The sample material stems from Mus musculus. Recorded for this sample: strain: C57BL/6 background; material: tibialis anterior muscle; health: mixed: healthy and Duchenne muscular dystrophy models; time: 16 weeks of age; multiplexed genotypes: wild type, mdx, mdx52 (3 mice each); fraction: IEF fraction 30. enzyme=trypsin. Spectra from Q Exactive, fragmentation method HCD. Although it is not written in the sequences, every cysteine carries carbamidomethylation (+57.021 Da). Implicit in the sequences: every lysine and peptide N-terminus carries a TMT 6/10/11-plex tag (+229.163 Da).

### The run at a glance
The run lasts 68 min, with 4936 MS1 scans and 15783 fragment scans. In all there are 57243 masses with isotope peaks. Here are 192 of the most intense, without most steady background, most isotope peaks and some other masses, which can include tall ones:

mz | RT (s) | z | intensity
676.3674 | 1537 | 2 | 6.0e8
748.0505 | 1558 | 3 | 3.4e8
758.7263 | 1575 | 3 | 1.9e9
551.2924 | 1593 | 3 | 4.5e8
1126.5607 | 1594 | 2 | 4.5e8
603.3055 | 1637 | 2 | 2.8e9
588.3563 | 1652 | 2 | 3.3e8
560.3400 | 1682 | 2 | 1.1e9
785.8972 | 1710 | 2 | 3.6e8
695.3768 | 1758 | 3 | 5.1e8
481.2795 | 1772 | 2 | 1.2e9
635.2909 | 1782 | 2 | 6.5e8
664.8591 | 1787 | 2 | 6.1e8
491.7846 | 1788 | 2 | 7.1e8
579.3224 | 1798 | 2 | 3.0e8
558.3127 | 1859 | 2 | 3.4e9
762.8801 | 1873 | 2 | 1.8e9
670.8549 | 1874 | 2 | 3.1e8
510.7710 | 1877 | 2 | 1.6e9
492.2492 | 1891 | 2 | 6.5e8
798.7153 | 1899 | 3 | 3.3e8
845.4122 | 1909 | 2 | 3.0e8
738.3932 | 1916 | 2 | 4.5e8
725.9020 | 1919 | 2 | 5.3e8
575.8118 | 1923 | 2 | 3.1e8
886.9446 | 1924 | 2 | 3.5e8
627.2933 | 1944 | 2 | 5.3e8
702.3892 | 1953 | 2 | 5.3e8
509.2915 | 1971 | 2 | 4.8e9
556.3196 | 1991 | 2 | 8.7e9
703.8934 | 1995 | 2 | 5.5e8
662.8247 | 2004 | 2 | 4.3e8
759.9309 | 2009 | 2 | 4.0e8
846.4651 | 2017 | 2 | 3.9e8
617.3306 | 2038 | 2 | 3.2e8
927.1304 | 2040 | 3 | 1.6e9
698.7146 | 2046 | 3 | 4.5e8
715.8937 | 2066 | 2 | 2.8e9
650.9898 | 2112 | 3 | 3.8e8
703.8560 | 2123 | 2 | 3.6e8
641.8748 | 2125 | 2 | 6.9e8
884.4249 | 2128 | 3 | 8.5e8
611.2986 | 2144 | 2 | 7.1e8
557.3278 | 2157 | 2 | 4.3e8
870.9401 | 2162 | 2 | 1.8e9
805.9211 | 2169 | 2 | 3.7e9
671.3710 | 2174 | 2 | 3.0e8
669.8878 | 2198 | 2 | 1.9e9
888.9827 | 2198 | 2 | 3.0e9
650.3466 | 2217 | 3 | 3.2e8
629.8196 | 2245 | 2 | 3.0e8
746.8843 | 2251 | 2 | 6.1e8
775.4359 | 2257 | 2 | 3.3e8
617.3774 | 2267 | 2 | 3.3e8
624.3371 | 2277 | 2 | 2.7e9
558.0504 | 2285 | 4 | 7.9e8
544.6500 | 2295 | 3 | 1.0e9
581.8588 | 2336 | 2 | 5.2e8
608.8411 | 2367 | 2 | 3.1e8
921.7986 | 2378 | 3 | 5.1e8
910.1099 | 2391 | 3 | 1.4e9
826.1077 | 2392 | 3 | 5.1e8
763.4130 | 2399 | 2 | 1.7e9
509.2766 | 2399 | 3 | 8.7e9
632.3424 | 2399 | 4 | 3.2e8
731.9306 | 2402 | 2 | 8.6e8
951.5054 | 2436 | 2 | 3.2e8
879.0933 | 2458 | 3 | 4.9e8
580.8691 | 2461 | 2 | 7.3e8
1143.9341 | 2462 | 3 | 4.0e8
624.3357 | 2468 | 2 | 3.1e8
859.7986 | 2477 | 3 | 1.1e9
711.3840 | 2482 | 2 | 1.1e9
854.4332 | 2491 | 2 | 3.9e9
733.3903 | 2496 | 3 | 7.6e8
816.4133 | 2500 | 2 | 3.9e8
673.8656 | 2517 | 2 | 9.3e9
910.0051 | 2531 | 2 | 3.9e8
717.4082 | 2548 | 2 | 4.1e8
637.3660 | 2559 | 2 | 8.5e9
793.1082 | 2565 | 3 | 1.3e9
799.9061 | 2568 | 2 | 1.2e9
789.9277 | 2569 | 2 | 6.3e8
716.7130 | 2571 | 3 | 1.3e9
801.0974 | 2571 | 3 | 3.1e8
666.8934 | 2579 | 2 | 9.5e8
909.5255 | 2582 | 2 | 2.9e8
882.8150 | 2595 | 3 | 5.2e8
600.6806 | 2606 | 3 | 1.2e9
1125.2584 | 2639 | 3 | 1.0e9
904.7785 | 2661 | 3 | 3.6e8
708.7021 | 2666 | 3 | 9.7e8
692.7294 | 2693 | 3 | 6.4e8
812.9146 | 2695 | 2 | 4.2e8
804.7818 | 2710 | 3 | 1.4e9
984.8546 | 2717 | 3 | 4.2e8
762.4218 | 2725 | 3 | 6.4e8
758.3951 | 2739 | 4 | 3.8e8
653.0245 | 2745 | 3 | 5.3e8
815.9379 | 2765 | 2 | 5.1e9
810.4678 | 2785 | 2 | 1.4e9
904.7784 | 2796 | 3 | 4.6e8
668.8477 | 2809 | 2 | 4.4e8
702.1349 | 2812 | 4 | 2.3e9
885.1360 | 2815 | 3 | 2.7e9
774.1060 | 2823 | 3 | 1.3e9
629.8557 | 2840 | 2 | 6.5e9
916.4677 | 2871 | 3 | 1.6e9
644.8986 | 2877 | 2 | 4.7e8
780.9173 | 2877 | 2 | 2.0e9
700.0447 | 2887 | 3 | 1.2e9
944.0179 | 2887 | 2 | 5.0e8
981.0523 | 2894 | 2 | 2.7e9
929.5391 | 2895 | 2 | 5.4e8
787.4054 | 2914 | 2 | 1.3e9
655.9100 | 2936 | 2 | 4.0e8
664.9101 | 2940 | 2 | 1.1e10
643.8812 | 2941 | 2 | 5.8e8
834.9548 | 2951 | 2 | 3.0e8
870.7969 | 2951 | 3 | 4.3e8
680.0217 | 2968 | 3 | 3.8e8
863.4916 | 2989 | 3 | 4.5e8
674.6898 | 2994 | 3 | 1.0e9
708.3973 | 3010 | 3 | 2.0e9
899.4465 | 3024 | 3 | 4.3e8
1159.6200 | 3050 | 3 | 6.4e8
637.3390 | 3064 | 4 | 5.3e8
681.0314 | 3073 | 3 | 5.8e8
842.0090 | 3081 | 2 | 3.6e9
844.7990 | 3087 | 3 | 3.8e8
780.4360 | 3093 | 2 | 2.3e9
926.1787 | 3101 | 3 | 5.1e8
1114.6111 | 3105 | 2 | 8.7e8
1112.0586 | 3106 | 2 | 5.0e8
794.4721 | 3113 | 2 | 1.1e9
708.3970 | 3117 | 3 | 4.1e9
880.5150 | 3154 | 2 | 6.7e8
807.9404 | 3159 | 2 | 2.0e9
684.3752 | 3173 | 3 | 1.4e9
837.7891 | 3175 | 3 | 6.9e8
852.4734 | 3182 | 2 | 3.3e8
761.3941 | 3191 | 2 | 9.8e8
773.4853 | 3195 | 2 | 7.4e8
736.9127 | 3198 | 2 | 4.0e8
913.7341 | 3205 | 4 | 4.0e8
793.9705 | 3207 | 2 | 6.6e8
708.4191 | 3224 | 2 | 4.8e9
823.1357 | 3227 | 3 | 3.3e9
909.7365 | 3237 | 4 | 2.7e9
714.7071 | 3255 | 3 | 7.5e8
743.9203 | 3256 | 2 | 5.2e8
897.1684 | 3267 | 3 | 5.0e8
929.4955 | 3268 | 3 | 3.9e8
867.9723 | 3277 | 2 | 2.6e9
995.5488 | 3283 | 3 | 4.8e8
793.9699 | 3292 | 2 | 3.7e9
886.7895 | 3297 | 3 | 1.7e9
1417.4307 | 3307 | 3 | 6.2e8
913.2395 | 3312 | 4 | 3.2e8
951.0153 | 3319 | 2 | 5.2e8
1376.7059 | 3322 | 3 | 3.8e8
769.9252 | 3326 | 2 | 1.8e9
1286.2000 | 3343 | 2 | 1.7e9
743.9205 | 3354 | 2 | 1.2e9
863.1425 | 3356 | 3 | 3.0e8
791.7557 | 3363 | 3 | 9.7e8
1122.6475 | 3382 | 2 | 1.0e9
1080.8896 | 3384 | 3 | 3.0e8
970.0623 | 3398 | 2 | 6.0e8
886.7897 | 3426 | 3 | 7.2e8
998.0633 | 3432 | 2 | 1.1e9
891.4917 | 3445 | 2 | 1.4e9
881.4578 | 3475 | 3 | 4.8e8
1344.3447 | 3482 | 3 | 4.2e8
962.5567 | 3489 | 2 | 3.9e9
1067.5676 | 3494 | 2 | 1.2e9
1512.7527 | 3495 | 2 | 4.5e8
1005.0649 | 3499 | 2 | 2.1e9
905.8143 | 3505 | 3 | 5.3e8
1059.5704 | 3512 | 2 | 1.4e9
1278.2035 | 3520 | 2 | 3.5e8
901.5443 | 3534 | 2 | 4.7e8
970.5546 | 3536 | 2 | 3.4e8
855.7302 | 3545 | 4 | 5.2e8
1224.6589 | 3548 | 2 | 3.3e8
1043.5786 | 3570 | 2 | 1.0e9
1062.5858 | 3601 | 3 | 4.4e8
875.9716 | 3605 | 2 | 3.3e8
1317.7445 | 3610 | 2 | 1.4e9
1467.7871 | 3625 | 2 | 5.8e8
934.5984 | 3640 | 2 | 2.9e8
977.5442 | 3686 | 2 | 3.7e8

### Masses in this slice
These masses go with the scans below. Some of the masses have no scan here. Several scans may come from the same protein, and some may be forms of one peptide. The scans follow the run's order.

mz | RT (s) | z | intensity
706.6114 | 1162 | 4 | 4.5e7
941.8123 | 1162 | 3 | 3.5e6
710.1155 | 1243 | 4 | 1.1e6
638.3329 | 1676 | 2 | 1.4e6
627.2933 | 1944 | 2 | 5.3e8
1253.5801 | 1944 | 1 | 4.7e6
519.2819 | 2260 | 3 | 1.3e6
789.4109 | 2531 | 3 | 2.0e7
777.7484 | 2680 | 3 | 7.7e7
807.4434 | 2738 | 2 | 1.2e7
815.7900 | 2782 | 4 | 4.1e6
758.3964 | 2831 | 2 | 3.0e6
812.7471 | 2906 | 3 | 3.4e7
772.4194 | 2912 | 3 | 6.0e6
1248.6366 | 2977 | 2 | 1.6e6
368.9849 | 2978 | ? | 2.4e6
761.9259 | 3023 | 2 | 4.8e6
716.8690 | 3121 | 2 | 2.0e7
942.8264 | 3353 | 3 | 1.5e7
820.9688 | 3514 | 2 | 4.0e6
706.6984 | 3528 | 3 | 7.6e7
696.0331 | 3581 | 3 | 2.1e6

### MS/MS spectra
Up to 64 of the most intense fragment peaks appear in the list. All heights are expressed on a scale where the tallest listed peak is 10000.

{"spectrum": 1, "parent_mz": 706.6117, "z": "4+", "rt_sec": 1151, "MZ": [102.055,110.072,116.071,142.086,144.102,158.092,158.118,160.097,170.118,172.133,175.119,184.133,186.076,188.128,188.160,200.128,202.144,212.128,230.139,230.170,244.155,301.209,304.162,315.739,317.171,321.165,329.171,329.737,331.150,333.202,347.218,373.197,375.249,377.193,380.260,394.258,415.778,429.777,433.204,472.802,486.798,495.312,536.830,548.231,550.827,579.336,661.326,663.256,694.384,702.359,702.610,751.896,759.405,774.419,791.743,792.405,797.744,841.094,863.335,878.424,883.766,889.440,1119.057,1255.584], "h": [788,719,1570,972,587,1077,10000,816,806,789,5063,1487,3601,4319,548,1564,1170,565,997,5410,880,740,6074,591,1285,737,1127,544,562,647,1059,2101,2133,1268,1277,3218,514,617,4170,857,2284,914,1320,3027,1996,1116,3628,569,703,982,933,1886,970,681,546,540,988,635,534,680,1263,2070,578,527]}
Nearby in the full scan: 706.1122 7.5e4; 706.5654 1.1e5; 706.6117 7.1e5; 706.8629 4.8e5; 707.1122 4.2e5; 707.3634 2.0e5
Peaks accounted for:
  175.12 y1
  304.16 y2
  433.20 y3
  548.23 y4
  663.26 y5
  863.34 y7
  661.33 y9++
  301.21 b1
  329.74 b2++
  394.26 b3++
  429.78 b4++
  486.80 b5++
  550.83 b6++
  579.34 b7++
  694.38 b9++
  751.90 b10++
  759.41 b15+++
  797.74 b16+++
  158.09 y1-NH3
  702.36 parent-NH3++++
  102.06 immonium E
  230.17 whole tag
  702.61 parent-NH3++++ 13C
Peptide call: AKEANQGTEDTKAEDDEER [very high, 99%]

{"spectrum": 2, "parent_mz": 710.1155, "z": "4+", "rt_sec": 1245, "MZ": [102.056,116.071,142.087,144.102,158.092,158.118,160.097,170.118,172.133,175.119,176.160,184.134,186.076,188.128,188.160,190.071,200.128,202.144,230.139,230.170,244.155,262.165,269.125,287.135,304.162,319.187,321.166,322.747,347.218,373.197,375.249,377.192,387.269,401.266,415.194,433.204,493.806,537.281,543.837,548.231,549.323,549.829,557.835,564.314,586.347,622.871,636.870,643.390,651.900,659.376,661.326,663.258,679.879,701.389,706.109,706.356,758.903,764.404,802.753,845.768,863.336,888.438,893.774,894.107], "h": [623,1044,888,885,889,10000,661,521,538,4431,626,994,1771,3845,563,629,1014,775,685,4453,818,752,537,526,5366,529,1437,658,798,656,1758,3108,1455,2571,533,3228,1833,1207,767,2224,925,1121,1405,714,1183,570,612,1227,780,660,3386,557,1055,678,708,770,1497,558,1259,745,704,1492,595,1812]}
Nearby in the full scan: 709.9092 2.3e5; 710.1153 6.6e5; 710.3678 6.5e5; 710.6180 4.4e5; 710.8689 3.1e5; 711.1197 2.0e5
Relative to scan 1, this peptide measures about 14.02 Da heavier. The peaks in common include that scan's y1, y2, y3, y4, y5, y7 and y9++. Shifted by that mass, divided by the ion's charge: scan 1's b3++ to 401.27, b5++ to 493.81, b6++ to 557.84, b7++ to 586.35, b9++ to 701.39.
Peaks accounted for:
  175.12 y1
  304.16 y2
  433.20 y3
  548.23 y4
  663.26 y5
  863.34 y7
  661.33 y9++
  401.27 b3++
  493.81 b5++
  557.84 b6++
  586.35 b7++
  636.87 b8++
  701.39 b9++
  758.90 b10++
  888.44 b18+++
  158.09 y1-NH3
  287.14 y2-NH3
  415.19 y3-H2O
  549.32 b6-NH3++
  102.06 immonium E
  230.17 whole tag
  549.83 b6-NH3++ 13C
Peptide call: AKE(me)ANQGTEDTKAEDDEER [high, 85%]

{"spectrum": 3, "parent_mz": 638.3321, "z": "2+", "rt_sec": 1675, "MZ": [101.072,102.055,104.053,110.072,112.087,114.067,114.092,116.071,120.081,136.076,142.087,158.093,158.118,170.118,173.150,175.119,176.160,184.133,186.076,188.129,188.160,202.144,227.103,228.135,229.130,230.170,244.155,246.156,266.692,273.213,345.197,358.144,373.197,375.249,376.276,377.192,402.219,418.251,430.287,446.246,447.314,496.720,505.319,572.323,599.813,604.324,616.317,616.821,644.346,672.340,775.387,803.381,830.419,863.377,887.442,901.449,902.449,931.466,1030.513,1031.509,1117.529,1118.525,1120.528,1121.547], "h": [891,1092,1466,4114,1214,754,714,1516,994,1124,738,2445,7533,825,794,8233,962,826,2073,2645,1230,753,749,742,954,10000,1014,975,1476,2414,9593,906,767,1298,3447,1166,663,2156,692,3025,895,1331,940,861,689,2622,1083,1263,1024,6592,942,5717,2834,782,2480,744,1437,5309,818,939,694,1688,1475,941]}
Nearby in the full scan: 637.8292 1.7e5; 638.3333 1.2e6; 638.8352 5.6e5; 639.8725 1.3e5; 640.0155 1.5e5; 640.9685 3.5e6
Peaks accounted for:
  175.12 y1
  246.16 y2
  604.32 y5
  830.42 y7
  931.47 y8
  345.20 b1
  446.25 b2
  672.34 b4
  803.38 b5
  902.45 b6
  1030.51 b7
  158.09 y1-NH3
  229.13 y2-NH3
  418.25 a2
  644.35 a4
  775.39 a5
  227.10 PE internal
  228.14 VQ internal
  358.14 PEM internal
  101.07 immonium Q
  102.06 immonium E
  104.05 immonium M
  112.09 immonium R-NH3
  230.17 whole tag
  1031.51 b7 13C
Peptide call: DTPEMVQAR [very high, 99%]

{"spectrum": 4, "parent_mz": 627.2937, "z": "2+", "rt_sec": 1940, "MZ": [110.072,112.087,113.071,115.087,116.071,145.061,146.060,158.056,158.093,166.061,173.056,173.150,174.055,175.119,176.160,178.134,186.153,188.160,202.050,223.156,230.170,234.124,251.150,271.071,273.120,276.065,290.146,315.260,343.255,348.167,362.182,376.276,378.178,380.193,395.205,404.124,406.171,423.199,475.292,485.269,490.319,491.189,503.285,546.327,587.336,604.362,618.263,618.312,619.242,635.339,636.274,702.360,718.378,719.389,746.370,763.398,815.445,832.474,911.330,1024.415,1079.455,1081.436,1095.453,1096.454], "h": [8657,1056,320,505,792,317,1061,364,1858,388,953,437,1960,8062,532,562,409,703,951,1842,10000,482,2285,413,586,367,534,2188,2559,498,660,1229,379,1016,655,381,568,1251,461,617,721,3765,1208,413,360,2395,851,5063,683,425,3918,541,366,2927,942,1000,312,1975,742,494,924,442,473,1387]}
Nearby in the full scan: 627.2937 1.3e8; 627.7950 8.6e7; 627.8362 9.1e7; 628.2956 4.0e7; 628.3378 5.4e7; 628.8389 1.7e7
Peaks accounted for:
  175.12 y1
  290.15 y2
  636.27 y4
  911.33 y6
  343.26 b1
  503.29 b2
  618.31 b3
  746.37 b4
  158.09 y1-NH3
  273.12 y2-NH3
  491.19 y3-NH3
  618.26 y4-H2O
  619.24 y4-NH3
  315.26 a1
  475.29 a2
  718.38 a4
  404.12 CDQ internal
  112.09 immonium R-NH3
  230.17 whole tag
Peptide call: ICDQW(diox)DR [high, 90%]

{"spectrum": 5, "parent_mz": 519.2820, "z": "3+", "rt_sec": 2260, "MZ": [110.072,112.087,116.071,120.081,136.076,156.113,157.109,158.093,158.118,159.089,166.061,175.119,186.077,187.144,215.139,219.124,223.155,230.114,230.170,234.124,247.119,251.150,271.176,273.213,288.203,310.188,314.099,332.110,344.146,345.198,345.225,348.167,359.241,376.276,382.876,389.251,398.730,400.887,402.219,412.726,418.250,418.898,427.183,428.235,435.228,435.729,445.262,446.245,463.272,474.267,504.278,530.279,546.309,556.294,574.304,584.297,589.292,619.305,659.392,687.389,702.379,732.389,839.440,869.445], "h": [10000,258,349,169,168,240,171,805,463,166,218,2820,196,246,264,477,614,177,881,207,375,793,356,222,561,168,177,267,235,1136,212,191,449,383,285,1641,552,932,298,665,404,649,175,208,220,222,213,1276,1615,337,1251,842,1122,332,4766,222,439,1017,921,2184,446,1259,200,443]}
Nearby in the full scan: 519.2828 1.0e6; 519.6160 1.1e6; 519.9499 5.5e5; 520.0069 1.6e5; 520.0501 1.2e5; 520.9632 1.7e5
Peaks accounted for:
  175.12 y1
  288.20 y2
  389.25 y3
  504.28 y4
  619.31 y5
  732.39 y6
  869.45 y7
  435.23 y7++
  345.20 b1
  446.25 b2
  574.30 b3
  687.39 b4
  412.73 b5++
  584.30 b8++
  157.11 y1-H2O
  158.09 y1-NH3
  271.18 y2-NH3
  428.24 b2-H2O
  556.29 b3-H2O
  418.25 a2
  546.31 a3
  659.39 a4
  187.14 TL-CO internal
  215.14 TL internal
  223.16 LH-CO internal
  230.11 TQ internal
  251.15 LH internal
  314.10 DDT-H2O internal
  332.11 DDT internal
  344.15 LDD internal
  110.07 immonium H
  112.09 immonium R-NH3
  230.17 whole tag
  435.73 y7++ 13C
Peptide call: DTQLHLDDTLR [moderate, 75%]

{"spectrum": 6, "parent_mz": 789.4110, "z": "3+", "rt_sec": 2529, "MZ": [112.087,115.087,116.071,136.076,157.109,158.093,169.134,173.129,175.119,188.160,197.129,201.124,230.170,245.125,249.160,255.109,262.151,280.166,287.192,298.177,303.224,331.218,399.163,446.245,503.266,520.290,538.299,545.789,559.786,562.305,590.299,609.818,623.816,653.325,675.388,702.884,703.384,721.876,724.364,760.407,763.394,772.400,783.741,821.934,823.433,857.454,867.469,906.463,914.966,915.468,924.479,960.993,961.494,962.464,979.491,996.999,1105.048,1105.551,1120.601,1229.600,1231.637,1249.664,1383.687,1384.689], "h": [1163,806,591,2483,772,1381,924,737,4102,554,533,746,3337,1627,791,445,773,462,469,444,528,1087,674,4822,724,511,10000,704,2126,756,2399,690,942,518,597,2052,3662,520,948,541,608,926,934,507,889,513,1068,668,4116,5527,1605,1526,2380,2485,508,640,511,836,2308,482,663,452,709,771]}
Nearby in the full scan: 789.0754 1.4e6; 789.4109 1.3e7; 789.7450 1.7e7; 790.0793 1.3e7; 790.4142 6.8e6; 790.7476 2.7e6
Peaks accounted for:
  175.12 y1
  262.15 y2
  538.30 y4
  653.33 y5
  724.36 y6
  823.43 y7
  924.48 y8
  1120.60 y10
  702.88 y12++
  960.99 y18++
  331.22 b1
  446.25 b2
  503.27 b3
  590.30 b4
  703.38 b5
  962.46 b8
  559.79 b9++
  623.82 b10++
  721.88 b12++
  772.40 b13++
  821.93 b14++
  857.45 b15++
  914.97 b16++
  157.11 y1-H2O
  158.09 y1-NH3
  245.13 y2-NH3
  520.29 y4-H2O
  906.46 y8-H2O
  1231.64 y11-NH3
  1229.60 b10-NH3
  763.39 b13-H2O++
  303.22 a1
  562.31 a4
  675.39 a5
  783.74 parent-NH3+++
  169.13 PV-CO internal
  173.13 SI-CO internal
  197.13 PV internal
  201.12 SI internal
  280.17 PVT-H2O internal
  298.18 PVT internal
  112.09 immonium R-NH3
  136.08 immonium Y
  230.17 whole tag
  915.47 b16++ 13C
  961.49 y18++ 13C
Peptide call: TDGSISGDRQPVTVADYISR [very high, 99%]

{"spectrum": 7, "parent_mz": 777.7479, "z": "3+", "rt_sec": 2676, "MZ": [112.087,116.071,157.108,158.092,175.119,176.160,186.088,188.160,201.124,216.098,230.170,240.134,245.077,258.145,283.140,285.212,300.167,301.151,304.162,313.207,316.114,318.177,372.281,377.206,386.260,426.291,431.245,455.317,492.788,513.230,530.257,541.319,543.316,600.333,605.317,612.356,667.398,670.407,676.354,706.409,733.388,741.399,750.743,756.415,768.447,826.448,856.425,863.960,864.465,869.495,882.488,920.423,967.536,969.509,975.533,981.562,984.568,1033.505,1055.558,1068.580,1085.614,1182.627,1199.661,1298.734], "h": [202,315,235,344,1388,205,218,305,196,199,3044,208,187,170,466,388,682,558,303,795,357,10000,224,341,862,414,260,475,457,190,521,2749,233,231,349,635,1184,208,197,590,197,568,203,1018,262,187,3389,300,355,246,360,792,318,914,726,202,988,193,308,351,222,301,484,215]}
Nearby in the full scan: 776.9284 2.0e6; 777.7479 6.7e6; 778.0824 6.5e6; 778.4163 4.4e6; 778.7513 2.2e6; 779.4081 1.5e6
Peaks accounted for:
  175.12 y1
  318.18 y2
  530.26 y4
  984.57 y6
  492.79 y6++
  1085.61 y7
  543.32 y7++
  1199.66 y8
  600.33 y8++
  1298.73 y9
  706.41 y10++
  863.96 y13++
  377.21 b1
  605.32 b3
  676.35 b4
  920.42 b6
  1033.51 b7
  157.11 y1-H2O
  158.09 y1-NH3
  300.17 y2-H2O
  301.15 y2-NH3
  513.23 y4-NH3
  967.54 y6-NH3
  1068.58 y7-NH3
  1182.63 y8-NH3
  969.51 y15-NH3++
  426.29 b2-CH4SO
  541.32 b3-CH4SO
  612.36 b4-CH4SO
  741.40 b5-CH4SO
  856.43 b6-CH4SO
  756.42 parent-CH4SO+++
  216.10 NT internal
  245.08 ED internal
  316.11 DAE internal
  455.32 PK internal
  667.40 PKPD internal
  670.41 NTPK internal
  112.09 immonium R-NH3
  230.17 whole tag
  864.47 y13++ 13C
Peptide call: M(ox)LDAEDIVNTPKPDE(me)R [high, 90%]

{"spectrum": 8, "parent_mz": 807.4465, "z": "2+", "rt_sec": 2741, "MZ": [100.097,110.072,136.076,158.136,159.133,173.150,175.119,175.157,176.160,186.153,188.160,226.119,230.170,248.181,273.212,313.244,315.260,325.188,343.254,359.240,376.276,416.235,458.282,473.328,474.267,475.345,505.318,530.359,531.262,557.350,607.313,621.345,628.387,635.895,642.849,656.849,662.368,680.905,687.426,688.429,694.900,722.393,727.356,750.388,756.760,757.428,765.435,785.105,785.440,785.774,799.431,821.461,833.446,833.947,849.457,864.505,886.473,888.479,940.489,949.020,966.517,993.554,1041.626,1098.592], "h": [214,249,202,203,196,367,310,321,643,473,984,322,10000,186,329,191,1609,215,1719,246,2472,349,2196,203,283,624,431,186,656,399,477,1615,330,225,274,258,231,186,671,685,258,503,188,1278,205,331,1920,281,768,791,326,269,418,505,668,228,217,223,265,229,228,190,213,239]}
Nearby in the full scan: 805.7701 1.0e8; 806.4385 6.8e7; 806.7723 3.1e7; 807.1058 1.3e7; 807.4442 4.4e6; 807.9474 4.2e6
Peaks accounted for:
  376.28 y1
  505.32 y2
  765.44 y4
  864.51 y5
  993.55 y6
  343.25 b1
  621.35 b3
  750.39 b4
  849.46 b5
  315.26 a1
  722.39 a4
  821.46 a5
  136.08 immonium Y
  230.17 whole tag
Peptide call: IYDEVPYEK [very high, 98%]

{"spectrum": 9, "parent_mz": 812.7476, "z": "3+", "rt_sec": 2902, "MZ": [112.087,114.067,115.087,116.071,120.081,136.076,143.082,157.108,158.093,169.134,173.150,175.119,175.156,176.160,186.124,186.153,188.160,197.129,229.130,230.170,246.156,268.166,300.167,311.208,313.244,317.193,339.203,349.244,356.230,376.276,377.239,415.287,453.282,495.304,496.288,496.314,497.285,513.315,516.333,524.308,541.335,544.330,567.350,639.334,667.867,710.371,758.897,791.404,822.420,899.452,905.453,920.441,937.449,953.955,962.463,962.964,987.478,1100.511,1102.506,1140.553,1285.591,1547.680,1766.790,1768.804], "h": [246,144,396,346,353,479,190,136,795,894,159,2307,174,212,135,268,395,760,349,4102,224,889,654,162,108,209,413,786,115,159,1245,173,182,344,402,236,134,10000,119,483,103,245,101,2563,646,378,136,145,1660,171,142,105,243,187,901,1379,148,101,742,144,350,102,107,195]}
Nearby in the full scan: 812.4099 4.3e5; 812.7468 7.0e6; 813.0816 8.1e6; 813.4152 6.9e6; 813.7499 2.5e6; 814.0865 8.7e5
Peaks accounted for:
  175.12 y1
  246.16 y2
  317.19 y3
  513.32 y5
  791.40 y7
  920.44 y8
  667.87 y10++
  899.45 y14++
  377.24 b1
  524.31 b2
  639.33 b3
  710.37 b4
  987.48 b6
  1102.51 b7
  758.90 b9++
  962.46 b12++
  157.11 y1-H2O
  158.09 y1-NH3
  229.13 y2-NH3
  300.17 y3-NH3
  496.29 y5-NH3
  953.96 b12-NH3++
  349.24 a1
  496.31 a2
  115.09 AA-CO internal
  143.08 AA internal
  169.13 PV-CO internal
  197.13 PV internal
  268.17 PVA internal
  339.20 PVAA internal
  415.29 GK internal
  544.33 GKE internal
  112.09 immonium R-NH3
  120.08 immonium F
  136.08 immonium Y
  230.17 whole tag
  962.96 b12++ 13C
Peptide call: FFDANYDGKEYDPVAAR [very high, 99%]

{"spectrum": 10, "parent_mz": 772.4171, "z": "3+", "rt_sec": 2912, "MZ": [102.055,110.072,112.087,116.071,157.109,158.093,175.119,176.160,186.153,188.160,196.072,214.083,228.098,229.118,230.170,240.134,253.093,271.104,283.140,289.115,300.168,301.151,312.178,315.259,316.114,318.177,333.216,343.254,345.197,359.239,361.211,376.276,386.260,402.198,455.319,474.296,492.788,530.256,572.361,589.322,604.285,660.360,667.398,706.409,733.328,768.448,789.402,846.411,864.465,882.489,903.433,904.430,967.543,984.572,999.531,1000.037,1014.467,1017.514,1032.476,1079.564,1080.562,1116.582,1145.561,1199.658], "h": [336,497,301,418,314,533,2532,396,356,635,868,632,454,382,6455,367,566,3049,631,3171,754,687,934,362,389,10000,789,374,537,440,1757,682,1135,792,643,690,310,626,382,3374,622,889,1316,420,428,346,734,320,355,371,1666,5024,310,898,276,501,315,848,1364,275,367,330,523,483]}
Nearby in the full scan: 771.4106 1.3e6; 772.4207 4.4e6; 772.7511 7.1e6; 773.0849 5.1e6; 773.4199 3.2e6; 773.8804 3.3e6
Relative to scan 7, the neutral mass is about 15.99 Da lighter. Recurring here: that scan's y1, y2, y4, y6, y6++, y8 and y10++. Shifted by that mass: scan 7's b1 to 361.21, b3 to 589.32, b4 to 660.36, b6 to 904.43, b7 to 1017.51.
Peaks accounted for:
  175.12 y1
  318.18 y2
  530.26 y4
  984.57 y6
  492.79 y6++
  1199.66 y8
  706.41 y10++
  361.21 b1
  474.30 b2
  589.32 b3
  660.36 b4
  789.40 b5
  904.43 b6
  1017.51 b7
  1116.58 b8
  999.53 b14++
  157.11 y1-H2O
  158.09 y1-NH3
  300.17 y2-H2O
  301.15 y2-NH3
  967.54 y6-NH3
  333.22 a1
  229.12 LD internal
  316.11 DAE internal
  455.32 PK internal
  667.40 PKPD internal
  102.06 immonium E
  112.09 immonium R-NH3
  230.17 whole tag
  1000.04 b14++ 13C
Peptide call: MLDAEDIVNTPKPDE(me)R [high, 90%]

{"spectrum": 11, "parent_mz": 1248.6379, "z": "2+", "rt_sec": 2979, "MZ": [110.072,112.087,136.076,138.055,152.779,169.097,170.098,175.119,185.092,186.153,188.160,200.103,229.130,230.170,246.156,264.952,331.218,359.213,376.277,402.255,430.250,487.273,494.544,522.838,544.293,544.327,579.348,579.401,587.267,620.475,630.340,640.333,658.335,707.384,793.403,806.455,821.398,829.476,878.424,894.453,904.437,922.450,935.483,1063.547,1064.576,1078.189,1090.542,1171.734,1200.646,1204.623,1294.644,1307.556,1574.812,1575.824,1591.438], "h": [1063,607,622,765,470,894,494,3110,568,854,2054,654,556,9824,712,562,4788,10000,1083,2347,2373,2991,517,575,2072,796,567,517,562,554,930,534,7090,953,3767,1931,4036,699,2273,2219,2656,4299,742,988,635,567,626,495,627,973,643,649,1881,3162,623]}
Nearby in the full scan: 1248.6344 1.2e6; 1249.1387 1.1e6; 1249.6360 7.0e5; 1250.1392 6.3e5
Peaks accounted for:
  175.12 y1
  246.16 y2
  544.33 y5
  707.38 y6
  806.46 y7
  935.48 y8
  1063.55 y9
  1574.81 y14
  359.21 b1
  430.25 b2
  487.27 b3
  544.29 b4
  658.34 b5
  821.40 b6
  922.45 b7
  1090.54 b9
  229.13 y2-NH3
  640.33 b5-H2O
  904.44 b7-H2O
  331.22 a1
  402.26 a2
  630.34 a5
  793.40 a6
  894.45 a7
  169.10 PA internal
  200.10 AQ internal
  112.09 immonium R-NH3
  136.08 immonium Y
  230.17 whole tag
  1575.82 y14 13C
Peptide call: EAGGNYTPALTEQEVYAQVAR [very high, 99%]

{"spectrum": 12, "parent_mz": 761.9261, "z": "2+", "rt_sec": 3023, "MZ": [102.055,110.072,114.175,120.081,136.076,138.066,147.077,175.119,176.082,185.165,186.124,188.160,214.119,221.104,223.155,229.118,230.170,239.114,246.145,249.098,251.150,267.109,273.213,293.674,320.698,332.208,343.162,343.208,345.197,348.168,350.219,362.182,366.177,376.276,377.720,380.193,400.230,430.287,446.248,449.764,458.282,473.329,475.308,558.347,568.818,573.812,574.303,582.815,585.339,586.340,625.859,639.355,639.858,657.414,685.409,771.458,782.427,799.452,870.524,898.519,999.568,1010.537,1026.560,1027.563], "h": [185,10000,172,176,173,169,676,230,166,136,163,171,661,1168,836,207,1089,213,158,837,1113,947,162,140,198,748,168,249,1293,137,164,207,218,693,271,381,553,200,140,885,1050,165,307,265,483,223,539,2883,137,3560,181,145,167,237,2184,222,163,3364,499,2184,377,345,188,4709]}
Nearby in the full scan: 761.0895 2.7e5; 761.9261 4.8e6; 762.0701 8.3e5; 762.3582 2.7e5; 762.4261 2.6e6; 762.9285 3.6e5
Peaks accounted for:
  147.08 y1
  246.15 y2
  345.20 b1
  458.28 b2
  586.34 b3
  685.41 b4
  799.45 b5
  898.52 b6
  1027.56 b7
  582.82 b8++
  639.36 b9++
  229.12 y2-NH3
  782.43 b5-NH3
  1010.54 b7-NH3
  573.81 b8-H2O++
  574.30 b8-NH3++
  430.29 a2
  558.35 a3
  657.41 a4
  771.46 a5
  870.52 a6
  999.57 a7
  186.12 VN-CO internal
  214.12 VN internal
  223.16 HL-CO internal
  239.11 EH-CO internal
  249.10 EH-H2O internal
  251.15 HL internal
  267.11 EH internal
  343.16 NVE internal
  348.17 VEH-H2O internal
  350.22 HLV internal
  362.18 EHL-H2O internal
  366.18 VEH internal
  380.19 EHL internal
  102.06 immonium E
  110.07 immonium H
  230.17 whole tag
  639.86 b9++ 13C
Peptide call: DLQVNVEHLVQ [very high, 99%]

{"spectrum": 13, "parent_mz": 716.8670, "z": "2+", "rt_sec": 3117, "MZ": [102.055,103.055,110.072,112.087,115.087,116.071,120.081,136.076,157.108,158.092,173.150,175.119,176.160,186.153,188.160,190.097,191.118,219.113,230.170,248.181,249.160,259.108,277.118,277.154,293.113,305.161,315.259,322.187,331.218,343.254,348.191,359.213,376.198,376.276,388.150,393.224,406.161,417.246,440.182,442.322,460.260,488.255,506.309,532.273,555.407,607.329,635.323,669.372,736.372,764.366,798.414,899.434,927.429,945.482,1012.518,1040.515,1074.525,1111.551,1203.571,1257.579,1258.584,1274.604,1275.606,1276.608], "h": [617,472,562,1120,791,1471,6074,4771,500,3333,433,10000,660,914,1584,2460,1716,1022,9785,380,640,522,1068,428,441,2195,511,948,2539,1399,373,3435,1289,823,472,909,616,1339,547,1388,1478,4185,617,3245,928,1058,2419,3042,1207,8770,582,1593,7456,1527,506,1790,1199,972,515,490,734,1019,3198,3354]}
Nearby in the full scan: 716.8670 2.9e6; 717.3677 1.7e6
Peaks accounted for:
  175.12 y1
  322.19 y2
  393.22 y3
  506.31 y4
  669.37 y5
  798.41 y6
  945.48 y7
  1074.53 y8
  359.21 b1
  488.26 b2
  635.32 b3
  764.37 b4
  927.43 b5
  1040.52 b6
  1111.55 b7
  157.11 y1-H2O
  158.09 y1-NH3
  305.16 y2-NH3
  376.20 y3-NH3
  331.22 a1
  460.26 a2
  607.33 a3
  736.37 a4
  899.43 a5
  1012.52 a6
  191.12 AF-CO internal
  219.11 AF internal
  249.16 YI-CO internal
  259.11 EF-H2O internal
  277.12 EF internal
  277.15 YI internal
  293.11 EY internal
  348.19 YIA internal
  388.15 EFE-H2O internal
  406.16 EFE internal
  440.18 FEY internal
  102.06 immonium E
  112.09 immonium R-NH3
  120.08 immonium F
  136.08 immonium Y
  230.17 whole tag
Peptide call: EEFEYIAFR [very high, 99%]

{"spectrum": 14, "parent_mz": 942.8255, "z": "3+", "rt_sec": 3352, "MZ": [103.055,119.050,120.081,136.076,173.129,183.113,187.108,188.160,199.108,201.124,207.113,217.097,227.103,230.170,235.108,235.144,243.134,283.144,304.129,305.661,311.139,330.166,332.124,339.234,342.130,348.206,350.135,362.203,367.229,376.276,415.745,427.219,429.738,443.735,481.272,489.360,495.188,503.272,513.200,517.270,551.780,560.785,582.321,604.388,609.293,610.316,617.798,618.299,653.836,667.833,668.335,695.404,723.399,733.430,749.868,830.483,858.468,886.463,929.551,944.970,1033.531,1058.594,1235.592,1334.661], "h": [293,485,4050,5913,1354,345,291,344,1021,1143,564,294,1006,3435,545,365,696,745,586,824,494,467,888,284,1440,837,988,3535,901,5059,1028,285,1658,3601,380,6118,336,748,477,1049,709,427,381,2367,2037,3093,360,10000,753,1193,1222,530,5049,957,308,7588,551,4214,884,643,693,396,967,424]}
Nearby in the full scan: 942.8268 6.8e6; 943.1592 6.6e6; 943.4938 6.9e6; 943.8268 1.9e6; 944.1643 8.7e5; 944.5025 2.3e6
Peaks accounted for:
  376.28 y1
  489.36 y2
  604.39 y3
  733.43 y4
  830.48 y5
  415.75 y5++
  929.55 y6
  1058.59 y7
  367.23 b1
  481.27 b3
  610.32 b4
  305.66 b4++
  723.40 b5
  362.20 b5++
  886.46 b6
  443.74 b6++
  1033.53 b7
  517.27 b7++
  560.79 b8++
  1235.59 b9
  618.30 b9++
  1334.66 b10
  667.83 b10++
  551.78 b8-H2O++
  609.29 b9-H2O++
  339.23 a1
  582.32 a4
  695.40 a5
  858.47 a6
  173.13 SL-CO internal
  183.11 SL-H2O internal
  199.11 PE-CO internal
  201.12 SL internal
  207.11 FS-CO internal
  217.10 FS-H2O internal
  227.10 PE internal
  235.11 FS internal
  243.13 EL internal
  283.14 YF-CO internal
  311.14 YF internal
  330.17 SLE internal
  332.12 FSD-H2O internal
  342.13 PED internal
  350.14 FSD internal
  513.20 YFSD internal
  120.08 immonium F
  136.08 immonium Y
  230.17 whole tag
  668.34 b10++ 13C
Peptide call: HGGELYFSDVYASLEVPEDIK [very high, 99%]

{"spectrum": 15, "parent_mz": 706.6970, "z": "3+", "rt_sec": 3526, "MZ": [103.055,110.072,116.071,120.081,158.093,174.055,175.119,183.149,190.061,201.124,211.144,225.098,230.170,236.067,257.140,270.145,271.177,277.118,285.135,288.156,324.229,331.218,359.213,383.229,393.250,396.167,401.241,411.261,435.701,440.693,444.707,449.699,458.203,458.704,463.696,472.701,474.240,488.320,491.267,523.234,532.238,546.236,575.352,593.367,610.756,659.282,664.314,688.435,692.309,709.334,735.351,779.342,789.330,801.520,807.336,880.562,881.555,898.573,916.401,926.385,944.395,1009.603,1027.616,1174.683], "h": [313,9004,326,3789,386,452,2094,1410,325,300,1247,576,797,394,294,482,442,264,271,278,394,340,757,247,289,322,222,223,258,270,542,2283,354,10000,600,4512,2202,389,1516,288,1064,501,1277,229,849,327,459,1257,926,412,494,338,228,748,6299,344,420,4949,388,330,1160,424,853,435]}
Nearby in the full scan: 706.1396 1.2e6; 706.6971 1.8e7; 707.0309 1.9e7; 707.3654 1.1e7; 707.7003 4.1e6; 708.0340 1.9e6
Peaks accounted for:
  175.12 y1
  488.32 y4
  575.35 y5
  688.44 y6
  801.52 y7
  898.57 y8
  1027.62 y9
  1174.68 y10
  359.21 b1
  474.24 b2
  692.31 b3
  807.34 b4
  944.40 b5
  472.70 b5++
  546.24 b6++
  610.76 b7++
  659.28 b8++
  158.09 y1-NH3
  271.18 y2-NH3
  880.56 y8-H2O
  1009.60 y9-H2O
  789.33 b4-H2O
  926.39 b5-H2O
  463.70 b5-H2O++
  331.22 a1
  664.31 a3
  779.34 a4
  916.40 a5
  183.15 PL-CO internal
  201.12 LS internal
  211.14 PL internal
  257.14 HF-CO internal
  270.15 LSS-H2O internal
  277.12 FE internal
  285.14 HF internal
  288.16 LSS internal
  324.23 PLL internal
  401.24 LLSS internal
  411.26 PLLS internal
  110.07 immonium H
  120.08 immonium F
  230.17 whole tag
Peptide call: EDW(diox)DHFEPLLSSLLR [high, 90%]

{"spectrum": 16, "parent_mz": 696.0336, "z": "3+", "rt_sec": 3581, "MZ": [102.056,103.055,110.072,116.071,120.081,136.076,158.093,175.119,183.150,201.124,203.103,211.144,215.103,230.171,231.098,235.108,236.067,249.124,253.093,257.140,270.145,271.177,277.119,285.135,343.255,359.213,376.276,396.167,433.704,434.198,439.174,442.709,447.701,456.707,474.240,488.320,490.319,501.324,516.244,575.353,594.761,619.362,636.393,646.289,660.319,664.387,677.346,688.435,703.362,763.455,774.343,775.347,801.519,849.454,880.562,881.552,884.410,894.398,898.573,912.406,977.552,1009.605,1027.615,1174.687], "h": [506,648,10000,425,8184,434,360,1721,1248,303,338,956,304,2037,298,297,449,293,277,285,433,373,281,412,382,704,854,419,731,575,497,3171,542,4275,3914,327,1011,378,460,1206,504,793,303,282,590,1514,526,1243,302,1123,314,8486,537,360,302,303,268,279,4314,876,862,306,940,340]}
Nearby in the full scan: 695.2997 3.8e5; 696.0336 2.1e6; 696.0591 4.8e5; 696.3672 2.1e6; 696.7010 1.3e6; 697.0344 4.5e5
Relative to scan 15, this peptide measures about 31.99 Da lighter. Shared peaks include that scan's y1, y4, y5, y6, y7, y8, y9 and y10. Moved by the same mass, divided by the ion's charge: that scan's b3 to 660.32, b4 to 775.35, b5 to 912.41, b5++ to 456.71, b7++ to 594.76.
Peaks accounted for:
  175.12 y1
  488.32 y4
  575.35 y5
  688.44 y6
  801.52 y7
  898.57 y8
  1027.62 y9
  1174.69 y10
  359.21 b1
  474.24 b2
  660.32 b3
  775.35 b4
  912.41 b5
  456.71 b5++
  594.76 b7++
  158.09 y1-NH3
  271.18 y2-NH3
  880.56 y8-H2O
  881.55 y8-NH3
  1009.61 y9-H2O
  894.40 b5-H2O
  447.70 b5-H2O++
  884.41 a5
  183.15 PL-CO internal
  201.12 LS internal
  211.14 PL internal
  249.12 FE-CO internal
  253.09 DH internal
  257.14 HF-CO internal
  277.12 FE internal
  285.14 HF internal
  439.17 WDH internal
  102.06 immonium E
  110.07 immonium H
  120.08 immonium F
  230.17 whole tag
Peptide call: EDWDHFEPLLSSLLR [very high, 99%]
Likely interfering peptide: ITGYVVDFLTEENK [z=3] - y1 376.28, y2 490.32, b3 501.32, y3 619.36, b4 664.39, b5 763.46, y5 849.45, b7 977.55

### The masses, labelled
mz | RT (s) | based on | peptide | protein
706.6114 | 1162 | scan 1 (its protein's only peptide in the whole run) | AKEANQGTEDTKAEDDEER | Klhl40 (rests on one peptide)
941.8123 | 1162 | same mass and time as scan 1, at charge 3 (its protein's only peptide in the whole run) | AKEANQGTEDTKAEDDEER | Klhl40 (rests on one peptide)
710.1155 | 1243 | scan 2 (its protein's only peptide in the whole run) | AKE(me)ANQGTEDTKAEDDEER | Klhl40 (rests on one peptide)
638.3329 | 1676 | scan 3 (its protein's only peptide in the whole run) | DTPEMVQAR | Nrap (rests on one peptide)
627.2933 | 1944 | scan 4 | ICDQW(diox)DR | Actn2
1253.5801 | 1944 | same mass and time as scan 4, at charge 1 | ICDQW(diox)DR | Actn2
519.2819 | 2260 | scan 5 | DTQLHLDDTLR (uncertain) | -
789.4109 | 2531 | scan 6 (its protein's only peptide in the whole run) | TDGSISGDRQPVTVADYISR | Fxr2 (rests on one peptide)
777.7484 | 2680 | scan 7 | M(ox)LDAEDIVNTPKPDE(me)R | Actn2
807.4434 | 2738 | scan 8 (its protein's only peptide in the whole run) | IYDEVPYEK | Afap1l1 (rests on one peptide)
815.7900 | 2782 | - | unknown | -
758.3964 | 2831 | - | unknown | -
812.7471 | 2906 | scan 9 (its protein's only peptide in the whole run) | FFDANYDGKEYDPVAAR | Mapre1 (rests on one peptide)
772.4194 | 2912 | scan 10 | MLDAEDIVNTPKPDE(me)R | Actn2
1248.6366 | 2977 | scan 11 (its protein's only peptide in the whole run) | EAGGNYTPALTEQEVYAQVAR | Sin3a (rests on one peptide)
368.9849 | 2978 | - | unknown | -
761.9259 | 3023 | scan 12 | DLQVNVEHLVQ | Pfkm
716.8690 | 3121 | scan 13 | EEFEYIAFR | Lnpk
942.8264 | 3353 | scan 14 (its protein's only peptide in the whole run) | HGGELYFSDVYASLEVPEDIK | As3mt (rests on one peptide)
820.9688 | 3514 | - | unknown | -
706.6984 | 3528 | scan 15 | EDW(diox)DHFEPLLSSLLR | Pdpr
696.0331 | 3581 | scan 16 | EDWDHFEPLLSSLLR | Pdpr

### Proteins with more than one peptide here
- Scans 4, 7 and 10: 2 peptides of Alpha-actinin-2 (Actn2, Q9JI91). These scans cover residues 228-243 and 486-492 of its 894 residues.